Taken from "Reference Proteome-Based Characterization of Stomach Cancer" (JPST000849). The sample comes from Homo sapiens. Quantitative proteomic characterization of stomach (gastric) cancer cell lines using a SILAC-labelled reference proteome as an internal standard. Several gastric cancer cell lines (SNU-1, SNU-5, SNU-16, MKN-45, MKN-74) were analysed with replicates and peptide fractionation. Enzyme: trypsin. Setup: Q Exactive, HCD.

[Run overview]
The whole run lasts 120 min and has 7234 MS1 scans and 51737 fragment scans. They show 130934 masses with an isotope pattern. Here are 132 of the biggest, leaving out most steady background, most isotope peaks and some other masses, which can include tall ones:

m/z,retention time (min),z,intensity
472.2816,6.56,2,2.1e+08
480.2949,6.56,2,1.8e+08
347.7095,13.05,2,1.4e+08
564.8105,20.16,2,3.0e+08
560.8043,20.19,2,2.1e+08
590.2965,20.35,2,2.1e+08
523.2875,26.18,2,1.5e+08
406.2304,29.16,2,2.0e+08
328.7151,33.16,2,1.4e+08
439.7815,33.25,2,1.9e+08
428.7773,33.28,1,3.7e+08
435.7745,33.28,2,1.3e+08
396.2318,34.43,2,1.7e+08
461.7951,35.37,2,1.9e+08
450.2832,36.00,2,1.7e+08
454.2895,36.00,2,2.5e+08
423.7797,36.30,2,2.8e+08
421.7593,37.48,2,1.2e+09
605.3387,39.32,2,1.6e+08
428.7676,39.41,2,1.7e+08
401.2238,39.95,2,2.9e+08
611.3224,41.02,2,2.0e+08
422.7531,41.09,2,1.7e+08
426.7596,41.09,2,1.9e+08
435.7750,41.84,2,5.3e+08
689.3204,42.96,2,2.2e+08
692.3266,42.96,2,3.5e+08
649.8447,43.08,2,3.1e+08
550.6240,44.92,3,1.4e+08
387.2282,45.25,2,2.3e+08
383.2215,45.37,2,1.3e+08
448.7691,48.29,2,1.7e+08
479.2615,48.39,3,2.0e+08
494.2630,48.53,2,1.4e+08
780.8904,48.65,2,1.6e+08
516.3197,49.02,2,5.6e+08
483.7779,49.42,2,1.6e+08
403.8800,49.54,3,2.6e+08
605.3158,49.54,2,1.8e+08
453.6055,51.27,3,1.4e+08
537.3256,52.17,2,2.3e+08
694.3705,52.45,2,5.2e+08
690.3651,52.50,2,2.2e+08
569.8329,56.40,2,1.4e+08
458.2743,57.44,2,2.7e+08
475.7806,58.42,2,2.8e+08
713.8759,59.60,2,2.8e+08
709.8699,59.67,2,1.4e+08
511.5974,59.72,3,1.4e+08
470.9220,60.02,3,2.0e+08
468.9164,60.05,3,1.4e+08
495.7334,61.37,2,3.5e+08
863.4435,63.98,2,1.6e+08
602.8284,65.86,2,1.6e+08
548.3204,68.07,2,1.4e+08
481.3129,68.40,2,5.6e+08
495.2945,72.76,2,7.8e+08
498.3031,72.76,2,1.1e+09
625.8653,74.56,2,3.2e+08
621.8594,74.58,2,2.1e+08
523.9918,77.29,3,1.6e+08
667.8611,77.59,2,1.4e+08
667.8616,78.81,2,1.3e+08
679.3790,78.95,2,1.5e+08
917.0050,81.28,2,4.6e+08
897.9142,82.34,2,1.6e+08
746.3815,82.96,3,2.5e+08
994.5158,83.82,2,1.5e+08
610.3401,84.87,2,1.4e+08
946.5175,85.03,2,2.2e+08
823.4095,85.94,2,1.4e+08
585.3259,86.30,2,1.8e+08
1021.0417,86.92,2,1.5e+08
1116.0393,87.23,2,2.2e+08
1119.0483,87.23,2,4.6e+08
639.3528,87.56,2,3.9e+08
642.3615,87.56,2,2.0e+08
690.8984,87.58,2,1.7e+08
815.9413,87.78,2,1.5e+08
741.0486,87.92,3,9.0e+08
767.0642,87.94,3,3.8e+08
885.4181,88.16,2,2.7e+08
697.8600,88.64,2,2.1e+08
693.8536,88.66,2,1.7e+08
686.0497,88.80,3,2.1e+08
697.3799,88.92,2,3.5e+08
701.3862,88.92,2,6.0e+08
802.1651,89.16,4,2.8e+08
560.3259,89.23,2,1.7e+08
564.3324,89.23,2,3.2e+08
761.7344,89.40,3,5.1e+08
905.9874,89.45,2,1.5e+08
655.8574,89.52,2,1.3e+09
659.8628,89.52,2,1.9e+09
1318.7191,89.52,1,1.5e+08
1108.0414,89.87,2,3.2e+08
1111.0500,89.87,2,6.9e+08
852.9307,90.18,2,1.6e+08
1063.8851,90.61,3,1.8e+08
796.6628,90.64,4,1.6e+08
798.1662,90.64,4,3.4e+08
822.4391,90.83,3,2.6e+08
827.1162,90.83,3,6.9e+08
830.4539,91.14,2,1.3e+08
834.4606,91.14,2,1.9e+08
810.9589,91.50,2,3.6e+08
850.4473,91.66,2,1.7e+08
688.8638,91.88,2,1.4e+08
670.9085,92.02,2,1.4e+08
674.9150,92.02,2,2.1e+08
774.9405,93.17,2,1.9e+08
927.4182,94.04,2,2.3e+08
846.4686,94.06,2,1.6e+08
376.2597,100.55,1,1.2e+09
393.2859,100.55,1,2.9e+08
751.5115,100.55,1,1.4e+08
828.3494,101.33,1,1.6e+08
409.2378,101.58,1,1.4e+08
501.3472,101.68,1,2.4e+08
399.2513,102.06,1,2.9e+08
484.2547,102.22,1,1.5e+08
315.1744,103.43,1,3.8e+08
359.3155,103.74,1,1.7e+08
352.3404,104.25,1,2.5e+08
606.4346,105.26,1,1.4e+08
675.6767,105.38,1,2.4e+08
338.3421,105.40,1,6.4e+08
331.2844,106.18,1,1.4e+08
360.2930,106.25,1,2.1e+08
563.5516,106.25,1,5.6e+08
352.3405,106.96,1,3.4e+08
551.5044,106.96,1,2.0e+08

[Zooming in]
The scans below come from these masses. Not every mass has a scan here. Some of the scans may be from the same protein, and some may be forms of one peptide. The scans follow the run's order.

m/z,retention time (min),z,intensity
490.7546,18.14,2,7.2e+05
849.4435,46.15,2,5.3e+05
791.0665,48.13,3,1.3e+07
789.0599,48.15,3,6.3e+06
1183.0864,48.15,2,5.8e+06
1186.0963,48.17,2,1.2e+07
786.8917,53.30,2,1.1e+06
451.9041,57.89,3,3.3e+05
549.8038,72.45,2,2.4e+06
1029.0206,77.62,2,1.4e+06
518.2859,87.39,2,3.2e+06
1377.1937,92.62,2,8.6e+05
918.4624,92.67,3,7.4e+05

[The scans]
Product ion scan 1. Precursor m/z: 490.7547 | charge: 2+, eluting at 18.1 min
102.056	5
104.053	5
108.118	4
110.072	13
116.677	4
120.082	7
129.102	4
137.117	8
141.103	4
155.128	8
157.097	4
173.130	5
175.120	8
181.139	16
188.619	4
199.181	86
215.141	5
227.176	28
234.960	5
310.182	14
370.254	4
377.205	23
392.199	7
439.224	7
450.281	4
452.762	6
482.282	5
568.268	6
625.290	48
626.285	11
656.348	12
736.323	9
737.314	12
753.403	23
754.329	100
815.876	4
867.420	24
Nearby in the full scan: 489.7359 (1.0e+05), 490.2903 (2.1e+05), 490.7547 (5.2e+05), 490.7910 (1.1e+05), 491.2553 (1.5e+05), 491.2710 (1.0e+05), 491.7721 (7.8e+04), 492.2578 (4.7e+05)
Proposed peptide: LLEGEEER(+6.02)
Conf.: very strong, 99%
From: Prelamin-A/C (LMNA, P02545) (or a close relative)
Assigned peaks:
102.056	5	immonium E
104.053	5	n/a
108.118	4	n/a
110.072	13	n/a
116.677	4	n/a
120.082	7	n/a
129.102	4	n/a
137.117	8	n/a
141.103	4	n/a
155.128	8	n/a
157.097	4	n/a
173.130	5	n/a
175.120	8	n/a
181.139	16	y1
188.619	4	n/a
199.181	86	a2
215.141	5	n/a
227.176	28	b2
234.960	5	n/a
310.182	14	y2
370.254	4	n/a
377.205	23	n/a
392.199	7	n/a
439.224	7	y3
450.281	4	n/a
452.762	6	n/a
482.282	5	n/a
568.268	6	y4
625.290	48	y5
626.285	11	n/a
656.348	12	n/a
736.323	9	y6-H2O
737.314	12	n/a
753.403	23	n/a
754.329	100	y6
815.876	4	n/a
867.420	24	y7

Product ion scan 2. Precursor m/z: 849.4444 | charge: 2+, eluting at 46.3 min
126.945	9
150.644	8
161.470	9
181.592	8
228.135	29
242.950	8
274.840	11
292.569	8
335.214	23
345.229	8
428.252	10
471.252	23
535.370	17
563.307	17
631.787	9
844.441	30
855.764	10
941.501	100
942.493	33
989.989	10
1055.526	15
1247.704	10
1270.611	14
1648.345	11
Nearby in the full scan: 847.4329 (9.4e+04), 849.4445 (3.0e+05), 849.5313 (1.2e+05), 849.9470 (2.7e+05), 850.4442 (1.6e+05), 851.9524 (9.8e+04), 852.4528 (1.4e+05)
Proposed peptide: VQISSQNPPPSPMPGR(+6.02)
Conf.: strong, 90%
From: Protein TANC1 (TANC1, Q9C0D5)
Assigned peaks:
126.945	9	n/a
150.644	8	n/a
161.470	9	n/a
181.592	8	n/a
228.135	29	b2
242.950	8	n/a
274.840	11	n/a
292.569	8	n/a
335.214	23	y3
345.229	8	n/a
428.252	10	b4
471.252	23	y9++
535.370	17	n/a
563.307	17	y5
631.787	9	n/a
844.441	30	y8
855.764	10	n/a
941.501	100	y9
942.493	33	n/a
989.989	10	n/a
1055.526	15	n/a
1247.704	10	n/a
1270.611	14	n/a
1648.345	11	n/a

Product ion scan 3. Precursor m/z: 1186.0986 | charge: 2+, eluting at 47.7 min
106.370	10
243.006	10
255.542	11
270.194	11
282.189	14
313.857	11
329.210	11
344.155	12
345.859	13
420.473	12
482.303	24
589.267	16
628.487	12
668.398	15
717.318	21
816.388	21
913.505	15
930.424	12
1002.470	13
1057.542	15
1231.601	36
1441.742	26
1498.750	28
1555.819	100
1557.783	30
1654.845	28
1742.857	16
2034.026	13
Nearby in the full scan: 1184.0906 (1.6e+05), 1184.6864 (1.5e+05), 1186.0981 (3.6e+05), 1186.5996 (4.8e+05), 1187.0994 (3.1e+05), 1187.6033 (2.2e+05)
Proposed peptide: ASASGSGAQVGGPISSGSSASSVTVTR(+6.02)
Conf.: strong, 90%
From: Prelamin-A/C (LMNA, P02545)
Assigned peaks:
106.370	10	n/a
243.006	10	n/a
255.542	11	n/a
270.194	11	n/a
282.189	14	y2
313.857	11	n/a
329.210	11	n/a
344.155	12	int. SGAQ
345.859	13	n/a
420.473	12	n/a
482.303	24	y4
589.267	16	b8
628.487	12	n/a
668.398	15	y6
717.318	21	b9
816.388	21	b10
913.505	15	y9
930.424	12	b12
1002.470	13	n/a
1057.542	15	y11
1231.601	36	y13
1441.742	26	y15
1498.750	28	n/a
1555.819	100	y17
1557.783	30	n/a
1654.845	28	y18
1742.857	16	n/a
2034.026	13	n/a

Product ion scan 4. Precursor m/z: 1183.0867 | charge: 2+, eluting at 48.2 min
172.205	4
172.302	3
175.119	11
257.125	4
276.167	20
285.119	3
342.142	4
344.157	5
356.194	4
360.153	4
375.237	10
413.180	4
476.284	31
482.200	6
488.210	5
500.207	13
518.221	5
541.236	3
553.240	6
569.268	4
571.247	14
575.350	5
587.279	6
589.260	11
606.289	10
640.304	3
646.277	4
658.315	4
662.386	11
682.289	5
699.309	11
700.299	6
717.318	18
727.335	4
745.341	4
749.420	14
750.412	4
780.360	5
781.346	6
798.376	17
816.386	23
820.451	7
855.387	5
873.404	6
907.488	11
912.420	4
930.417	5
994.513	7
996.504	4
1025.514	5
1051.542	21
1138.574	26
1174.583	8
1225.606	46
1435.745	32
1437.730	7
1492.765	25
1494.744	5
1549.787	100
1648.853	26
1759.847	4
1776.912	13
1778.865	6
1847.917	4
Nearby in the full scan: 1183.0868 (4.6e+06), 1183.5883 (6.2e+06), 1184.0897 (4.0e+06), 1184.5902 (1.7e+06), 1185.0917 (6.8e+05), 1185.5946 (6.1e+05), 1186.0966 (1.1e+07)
Relative to scan 3, this peptide measures about 6.02 Da lighter. Recurring here: that scan's b8, b9 and b10. Shifted by that mass: scan 3's y2 to 276.17, y4 to 476.28, y6 to 662.39, y9 to 907.49, y15 to 1435.75.
Proposed peptide: ASASGSGAQVGGPISSGSSASSVTVTR
Conf.: very strong, 99%
From: Prelamin-A/C (LMNA, P02545)
Assigned peaks:
172.205	4	n/a
172.302	3	n/a
175.119	11	y1
257.125	4	int. GAQ
276.167	20	y2
285.119	3	n/a
342.142	4	n/a
344.157	5	int. SGAQ
356.194	4	int. GAQV
360.153	4	n/a
375.237	10	y3
413.180	4	n/a
476.284	31	y4
482.200	6	n/a
488.210	5	n/a
500.207	13	b7-H2O
518.221	5	b7
541.236	3	n/a
553.240	6	n/a
569.268	4	n/a
571.247	14	b8-H2O
575.350	5	y5
587.279	6	n/a
589.260	11	b8
606.289	10	n/a
640.304	3	n/a
646.277	4	n/a
658.315	4	n/a
662.386	11	y6
682.289	5	n/a
699.309	11	b9-H2O
700.299	6	n/a
717.318	18	b9
727.335	4	n/a
745.341	4	n/a
749.420	14	y7
750.412	4	n/a
780.360	5	n/a
781.346	6	n/a
798.376	17	b10-H2O
816.386	23	b10
820.451	7	y8
855.387	5	n/a
873.404	6	b11
907.488	11	y9
912.420	4	b12-H2O
930.417	5	n/a
994.513	7	y10
996.504	4	y22++
1025.514	5	n/a
1051.542	21	y11
1138.574	26	y12
1174.583	8	parent-NH3++
1225.606	46	y13
1435.745	32	y15
1437.730	7	n/a
1492.765	25	y16
1494.744	5	n/a
1549.787	100	y17
1648.853	26	y18
1759.847	4	n/a
1776.912	13	y19
1778.865	6	n/a
1847.917	4	n/a

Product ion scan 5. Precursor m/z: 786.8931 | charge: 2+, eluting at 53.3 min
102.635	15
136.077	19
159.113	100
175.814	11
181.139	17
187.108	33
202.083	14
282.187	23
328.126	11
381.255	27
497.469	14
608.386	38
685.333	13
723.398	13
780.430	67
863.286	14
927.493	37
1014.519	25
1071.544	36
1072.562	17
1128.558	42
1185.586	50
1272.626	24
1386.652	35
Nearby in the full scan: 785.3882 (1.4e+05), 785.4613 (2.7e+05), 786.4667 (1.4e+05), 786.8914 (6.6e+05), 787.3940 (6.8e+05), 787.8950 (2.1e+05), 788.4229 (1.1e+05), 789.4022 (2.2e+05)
Proposed peptide: SVGGSGGGSFGDNLVTR(+6.02)
Conf.: very strong, 99%
From: Prelamin-A/C (LMNA, P02545)
Assigned peaks:
102.635	15	n/a
136.077	19	n/a
159.113	100	a2
175.814	11	n/a
181.139	17	y1
187.108	33	b2
202.083	14	int. GGS
282.187	23	y2
328.126	11	n/a
381.255	27	y3
497.469	14	n/a
608.386	38	y5
685.333	13	y15-NH3++
723.398	13	y6
780.430	67	y7
863.286	14	n/a
927.493	37	y8
1014.519	25	y9
1071.544	36	y10
1072.562	17	n/a
1128.558	42	y11
1185.586	50	y12
1272.626	24	y13
1386.652	35	y15

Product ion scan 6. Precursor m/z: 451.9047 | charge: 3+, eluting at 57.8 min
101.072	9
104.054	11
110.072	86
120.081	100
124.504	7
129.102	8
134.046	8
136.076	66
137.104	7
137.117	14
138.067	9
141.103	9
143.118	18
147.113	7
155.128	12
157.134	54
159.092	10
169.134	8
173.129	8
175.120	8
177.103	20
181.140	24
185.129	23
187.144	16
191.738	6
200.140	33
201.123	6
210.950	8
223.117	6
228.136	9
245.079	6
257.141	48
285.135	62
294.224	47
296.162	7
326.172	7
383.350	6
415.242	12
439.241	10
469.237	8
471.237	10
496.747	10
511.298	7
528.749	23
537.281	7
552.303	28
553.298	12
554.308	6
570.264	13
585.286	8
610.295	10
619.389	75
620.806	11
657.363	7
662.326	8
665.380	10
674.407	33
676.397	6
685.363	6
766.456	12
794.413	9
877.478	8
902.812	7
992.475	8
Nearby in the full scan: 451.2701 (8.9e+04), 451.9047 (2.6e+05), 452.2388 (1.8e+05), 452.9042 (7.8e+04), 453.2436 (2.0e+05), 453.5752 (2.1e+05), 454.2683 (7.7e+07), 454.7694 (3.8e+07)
Proposed peptide: LALDM(+15.99)EIHAYR(+6.02)
Conf.: very strong, 99%
From: Prelamin-A/C (LMNA, P02545)
Assigned peaks:
101.072	9	n/a
104.054	11	immonium M
110.072	86	immonium H
120.081	100	n/a
124.504	7	n/a
129.102	8	n/a
134.046	8	n/a
136.076	66	immonium Y
137.104	7	n/a
137.117	14	n/a
138.067	9	n/a
141.103	9	n/a
143.118	18	n/a
147.113	7	n/a
155.128	12	n/a
157.134	54	a2
159.092	10	n/a
169.134	8	n/a
173.129	8	n/a
175.120	8	n/a
177.103	20	n/a
181.140	24	y1
185.129	23	b2
187.144	16	n/a
191.738	6	n/a
200.140	33	n/a
201.123	6	n/a
210.950	8	n/a
223.117	6	n/a
228.136	9	n/a
245.079	6	n/a
257.141	48	n/a
285.135	62	n/a
294.224	47	n/a
296.162	7	n/a
326.172	7	n/a
383.350	6	n/a
415.242	12	y3
439.241	10	n/a
469.237	8	n/a
471.237	10	y7++
496.747	10	b9-H2O++
511.298	7	n/a
528.749	23	y8++
537.281	7	n/a
552.303	28	y4
553.298	12	n/a
554.308	6	n/a
570.264	13	n/a
585.286	8	y9++
610.295	10	n/a
619.389	75	n/a
620.806	11	y10++
657.363	7	n/a
662.326	8	n/a
665.380	10	y5
674.407	33	n/a
676.397	6	n/a
685.363	6	n/a
766.456	12	n/a
794.413	9	y6
877.478	8	n/a
902.812	7	n/a
992.475	8	b9-H2O

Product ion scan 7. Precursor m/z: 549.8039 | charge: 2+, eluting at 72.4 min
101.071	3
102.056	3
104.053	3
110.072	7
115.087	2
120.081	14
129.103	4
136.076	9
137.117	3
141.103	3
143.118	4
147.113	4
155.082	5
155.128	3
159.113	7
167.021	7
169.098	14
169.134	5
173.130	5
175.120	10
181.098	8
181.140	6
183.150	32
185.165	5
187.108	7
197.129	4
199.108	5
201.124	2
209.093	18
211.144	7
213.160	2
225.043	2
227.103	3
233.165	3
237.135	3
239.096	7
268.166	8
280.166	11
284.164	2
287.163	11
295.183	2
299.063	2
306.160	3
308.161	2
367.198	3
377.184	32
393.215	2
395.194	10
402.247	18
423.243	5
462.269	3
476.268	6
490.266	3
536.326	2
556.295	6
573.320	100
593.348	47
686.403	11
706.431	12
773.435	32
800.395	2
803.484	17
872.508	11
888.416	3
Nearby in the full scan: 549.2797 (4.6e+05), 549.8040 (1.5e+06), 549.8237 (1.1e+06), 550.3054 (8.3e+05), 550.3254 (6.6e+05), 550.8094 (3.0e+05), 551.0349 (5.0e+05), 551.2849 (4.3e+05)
Proposed peptide: EPVSLPGIMR
Conf.: very strong, 99%
From: LIM domain only protein 7 (LMO7, Q8WWI1)
Assigned peaks:
101.071	3	n/a
102.056	3	a1
104.053	3	immonium M
110.072	7	n/a
115.087	2	n/a
120.081	14	n/a
129.103	4	n/a
136.076	9	n/a
137.117	3	n/a
141.103	3	n/a
143.118	4	n/a
147.113	4	n/a
155.082	5	n/a
155.128	3	n/a
159.113	7	n/a
167.021	7	n/a
169.098	14	n/a
169.134	5	n/a
173.130	5	n/a
175.120	10	y1
181.098	8	n/a
181.140	6	n/a
183.150	32	n/a
185.165	5	n/a
187.108	7	n/a
197.129	4	n/a
199.108	5	a2
201.124	2	n/a
209.093	18	b2-H2O
211.144	7	n/a
213.160	2	n/a
225.043	2	n/a
227.103	3	b2
233.165	3	n/a
237.135	3	n/a
239.096	7	n/a
268.166	8	int. LPG
280.166	11	n/a
284.164	2	int. PVS
287.163	11	y5++
295.183	2	n/a
299.063	2	n/a
306.160	3	y2
308.161	2	b3-H2O
367.198	3	n/a
377.184	32	n/a
393.215	2	n/a
395.194	10	b4-H2O
402.247	18	n/a
423.243	5	n/a
462.269	3	n/a
476.268	6	y4
490.266	3	n/a
536.326	2	n/a
556.295	6	y5-NH3
573.320	100	y5
593.348	47	n/a
686.403	11	y6
706.431	12	n/a
773.435	32	y7
800.395	2	n/a
803.484	17	n/a
872.508	11	y8
888.416	3	n/a

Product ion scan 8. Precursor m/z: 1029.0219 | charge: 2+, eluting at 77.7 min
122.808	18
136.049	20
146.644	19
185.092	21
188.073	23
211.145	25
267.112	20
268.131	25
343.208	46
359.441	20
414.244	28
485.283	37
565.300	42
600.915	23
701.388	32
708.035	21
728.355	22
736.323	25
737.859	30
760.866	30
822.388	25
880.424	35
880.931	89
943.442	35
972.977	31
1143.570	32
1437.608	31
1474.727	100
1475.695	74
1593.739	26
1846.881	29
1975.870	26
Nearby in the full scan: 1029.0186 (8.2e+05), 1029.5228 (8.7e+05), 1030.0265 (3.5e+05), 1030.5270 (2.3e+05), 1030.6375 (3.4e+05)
Proposed peptide: LPSPTSPFSSLSQDQAATSK(+8.01)
Conf.: strong, 90%
From: LIM domain only protein 7 (LMO7, Q8WWI1)
Assigned peaks:
122.808	18	n/a
136.049	20	n/a
146.644	19	n/a
185.092	21	int. PS
188.073	23	n/a
211.145	25	b2
267.112	20	n/a
268.131	25	n/a
343.208	46	y3
359.441	20	n/a
414.244	28	y4
485.283	37	y5
565.300	42	b6-H2O
600.915	23	n/a
701.388	32	n/a
708.035	21	n/a
728.355	22	y7
736.323	25	n/a
737.859	30	y14++
760.866	30	n/a
822.388	25	n/a
880.424	35	y17++
880.931	89	n/a
943.442	35	y9
972.977	31	n/a
1143.570	32	y11
1437.608	31	n/a
1474.727	100	y14
1475.695	74	n/a
1593.739	26	n/a
1846.881	29	y18
1975.870	26	n/a

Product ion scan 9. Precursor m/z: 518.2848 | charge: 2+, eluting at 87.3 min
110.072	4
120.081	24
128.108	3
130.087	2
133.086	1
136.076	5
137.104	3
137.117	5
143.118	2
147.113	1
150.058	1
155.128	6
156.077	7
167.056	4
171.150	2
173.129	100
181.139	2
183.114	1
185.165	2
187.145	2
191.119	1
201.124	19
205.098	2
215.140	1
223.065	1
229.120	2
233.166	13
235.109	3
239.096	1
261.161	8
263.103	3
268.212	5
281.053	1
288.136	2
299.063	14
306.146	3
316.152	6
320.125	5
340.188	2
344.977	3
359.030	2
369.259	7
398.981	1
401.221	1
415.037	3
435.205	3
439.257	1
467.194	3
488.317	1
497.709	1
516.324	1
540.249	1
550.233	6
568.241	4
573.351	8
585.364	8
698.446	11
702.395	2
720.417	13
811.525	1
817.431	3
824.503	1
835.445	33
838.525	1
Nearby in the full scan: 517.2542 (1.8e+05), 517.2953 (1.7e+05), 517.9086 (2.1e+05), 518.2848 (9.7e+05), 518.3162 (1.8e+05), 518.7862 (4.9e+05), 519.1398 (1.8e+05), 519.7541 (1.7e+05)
Proposed peptide: SLDFGFTIK(+8.01)
Conf.: very strong, 99%
From: LIM domain only protein 7 (LMO7, Q8WWI1)
Assigned peaks:
110.072	4	n/a
120.081	24	immonium F
128.108	3	n/a
130.087	2	n/a
133.086	1	n/a
136.076	5	n/a
137.104	3	n/a
137.117	5	y1-H2O
143.118	2	n/a
147.113	1	n/a
150.058	1	n/a
155.128	6	y1
156.077	7	n/a
167.056	4	n/a
171.150	2	n/a
173.129	100	a2
181.139	2	n/a
183.114	1	b2-H2O
185.165	2	n/a
187.145	2	int. TI-CO
191.119	1	n/a
201.124	19	b2
205.098	2	int. FG
215.140	1	int. TI
223.065	1	n/a
229.120	2	int. LD
233.166	13	n/a
235.109	3	int. DF-CO
239.096	1	n/a
261.161	8	n/a
263.103	3	int. DF
268.212	5	y2
281.053	1	n/a
288.136	2	int. GFT-H2O
299.063	14	n/a
306.146	3	int. GFT
316.152	6	b3
320.125	5	int. DFG
340.188	2	n/a
344.977	3	n/a
359.030	2	n/a
369.259	7	y3
398.981	1	n/a
401.221	1	n/a
415.037	3	n/a
435.205	3	n/a
439.257	1	n/a
467.194	3	int. DFGF
488.317	1	n/a
497.709	1	n/a
516.324	1	y4
540.249	1	n/a
550.233	6	n/a
568.241	4	n/a
573.351	8	y5
585.364	8	n/a
698.446	11	n/a
702.395	2	n/a
720.417	13	y6
811.525	1	n/a
817.431	3	y7-H2O
824.503	1	n/a
835.445	33	y7
838.525	1	n/a

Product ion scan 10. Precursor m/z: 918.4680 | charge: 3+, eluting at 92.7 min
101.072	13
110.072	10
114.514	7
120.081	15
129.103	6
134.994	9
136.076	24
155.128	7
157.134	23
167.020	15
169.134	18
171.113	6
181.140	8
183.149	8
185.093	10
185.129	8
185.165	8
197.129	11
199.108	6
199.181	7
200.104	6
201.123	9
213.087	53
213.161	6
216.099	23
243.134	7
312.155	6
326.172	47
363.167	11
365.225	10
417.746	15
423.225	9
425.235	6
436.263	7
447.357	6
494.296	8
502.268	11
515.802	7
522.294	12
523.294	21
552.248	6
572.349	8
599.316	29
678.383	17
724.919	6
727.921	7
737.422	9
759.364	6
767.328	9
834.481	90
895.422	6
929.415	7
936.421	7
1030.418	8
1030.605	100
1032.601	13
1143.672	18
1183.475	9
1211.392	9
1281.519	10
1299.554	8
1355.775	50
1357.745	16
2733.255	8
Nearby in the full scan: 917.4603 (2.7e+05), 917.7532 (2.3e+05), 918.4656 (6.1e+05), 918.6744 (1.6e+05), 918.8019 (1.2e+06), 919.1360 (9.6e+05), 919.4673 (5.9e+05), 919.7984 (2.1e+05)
Proposed peptide: SQFFEQGSSDSVVPDLPVPTISAPSR(+6.02)
Conf.: very strong, 99%
From: LIM domain only protein 7 (LMO7, Q8WWI1)
Assigned peaks:
101.072	13	immonium Q
110.072	10	n/a
114.514	7	n/a
120.081	15	immonium F
129.103	6	n/a
134.994	9	n/a
136.076	24	n/a
155.128	7	n/a
157.134	23	n/a
167.020	15	n/a
169.134	18	int. VP-CO
171.113	6	int. PT-CO
181.140	8	y1
183.149	8	n/a
185.093	10	int. PS
185.129	8	n/a
185.165	8	n/a
197.129	11	int. VP
199.108	6	int. PT
199.181	7	n/a
200.104	6	n/a
201.123	9	int. IS
213.087	53	int. PD
213.161	6	n/a
216.099	23	b2
243.134	7	n/a
312.155	6	int. VPD
326.172	47	int. PDL
363.167	11	b3
365.225	10	y3
417.746	15	y8++
423.225	9	int. PDLP
425.235	6	n/a
436.263	7	y4
447.357	6	n/a
494.296	8	n/a
502.268	11	n/a
515.802	7	y10++
522.294	12	int. PDLPV
523.294	21	y5
552.248	6	int. QFFE
572.349	8	y11++
599.316	29	n/a
678.383	17	y13++
724.919	6	n/a
727.921	7	y14++
737.422	9	y7
759.364	6	n/a
767.328	9	b6
834.481	90	y8
895.422	6	n/a
929.415	7	n/a
936.421	7	n/a
1030.418	8	n/a
1030.605	100	y10
1032.601	13	n/a
1143.672	18	y11
1183.475	9	b11-NH3
1211.392	9	n/a
1281.519	10	n/a
1299.554	8	b12
1355.775	50	y13
1357.745	16	n/a
2733.255	8	n/a

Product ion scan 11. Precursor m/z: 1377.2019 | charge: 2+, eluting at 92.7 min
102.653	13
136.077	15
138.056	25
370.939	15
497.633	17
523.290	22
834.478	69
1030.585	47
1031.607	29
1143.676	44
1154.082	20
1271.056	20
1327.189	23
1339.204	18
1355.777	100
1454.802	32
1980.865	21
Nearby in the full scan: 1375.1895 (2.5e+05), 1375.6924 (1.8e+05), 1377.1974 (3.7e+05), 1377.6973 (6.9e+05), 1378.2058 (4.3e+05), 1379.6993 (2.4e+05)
The same neutral mass as scan 10, in a different charge state and at about the same time. The peaks in common include scan 10's y5, y8, y10, y11 and y13.
Proposed peptide: SQFFEQGSSDSVVPDLPVPTISAPSR(+6.02)
Conf.: weak, 60%
From: LIM domain only protein 7 (LMO7, Q8WWI1), if the peptide is right
Assigned peaks:
102.653	13	n/a
136.077	15	n/a
138.056	25	n/a
370.939	15	n/a
497.633	17	n/a
523.290	22	y5
834.478	69	y8
1030.585	47	y10
1031.607	29	n/a
1143.676	44	y11
1154.082	20	n/a
1271.056	20	n/a
1327.189	23	n/a
1339.204	18	n/a
1355.777	100	y13
1454.802	32	y14
1980.865	21	n/a

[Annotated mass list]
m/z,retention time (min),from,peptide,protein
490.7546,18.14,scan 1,LLEGEEER(+6.02),LMNA (or a close relative)
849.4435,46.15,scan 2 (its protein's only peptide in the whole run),VQISSQNPPPSPMPGR(+6.02),TANC1 (rests on one peptide)
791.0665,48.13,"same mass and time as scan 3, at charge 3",ASASGSGAQVGGPISSGSSASSVTVTR(+6.02),LMNA
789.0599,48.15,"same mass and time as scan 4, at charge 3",ASASGSGAQVGGPISSGSSASSVTVTR,LMNA
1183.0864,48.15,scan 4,ASASGSGAQVGGPISSGSSASSVTVTR,LMNA
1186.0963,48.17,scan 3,ASASGSGAQVGGPISSGSSASSVTVTR(+6.02),LMNA
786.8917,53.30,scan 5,SVGGSGGGSFGDNLVTR(+6.02),LMNA
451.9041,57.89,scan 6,LALDM(+15.99)EIHAYR(+6.02),LMNA
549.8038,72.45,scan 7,EPVSLPGIMR,LMO7
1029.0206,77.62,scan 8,LPSPTSPFSSLSQDQAATSK(+8.01),LMO7
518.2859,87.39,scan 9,SLDFGFTIK(+8.01),LMO7
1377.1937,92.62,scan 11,SQFFEQGSSDSVVPDLPVPTISAPSR(+6.02) (uncertain),"LMO7, if the peptide is right"
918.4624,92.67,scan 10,SQFFEQGSSDSVVPDLPVPTISAPSR(+6.02),LMO7

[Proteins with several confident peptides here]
- Scans 1, 3, 4, 5 and 6: 4 peptides of Prelamin-A/C (LMNA, P02545). These scans cover residues 367-377, 379-386, 598-624 and 628-644 of its 664 residues. 1 of the peptides could also come from a close relative.
- Scans 7, 8, 9 and 10: 4 peptides of LIM domain only protein 7 (LMO7, Q8WWI1). These scans cover residues 986-1005, 1052-1060, 1197-1222 and 1497-1506 of its 1683 residues. Scan 11 may belong here too.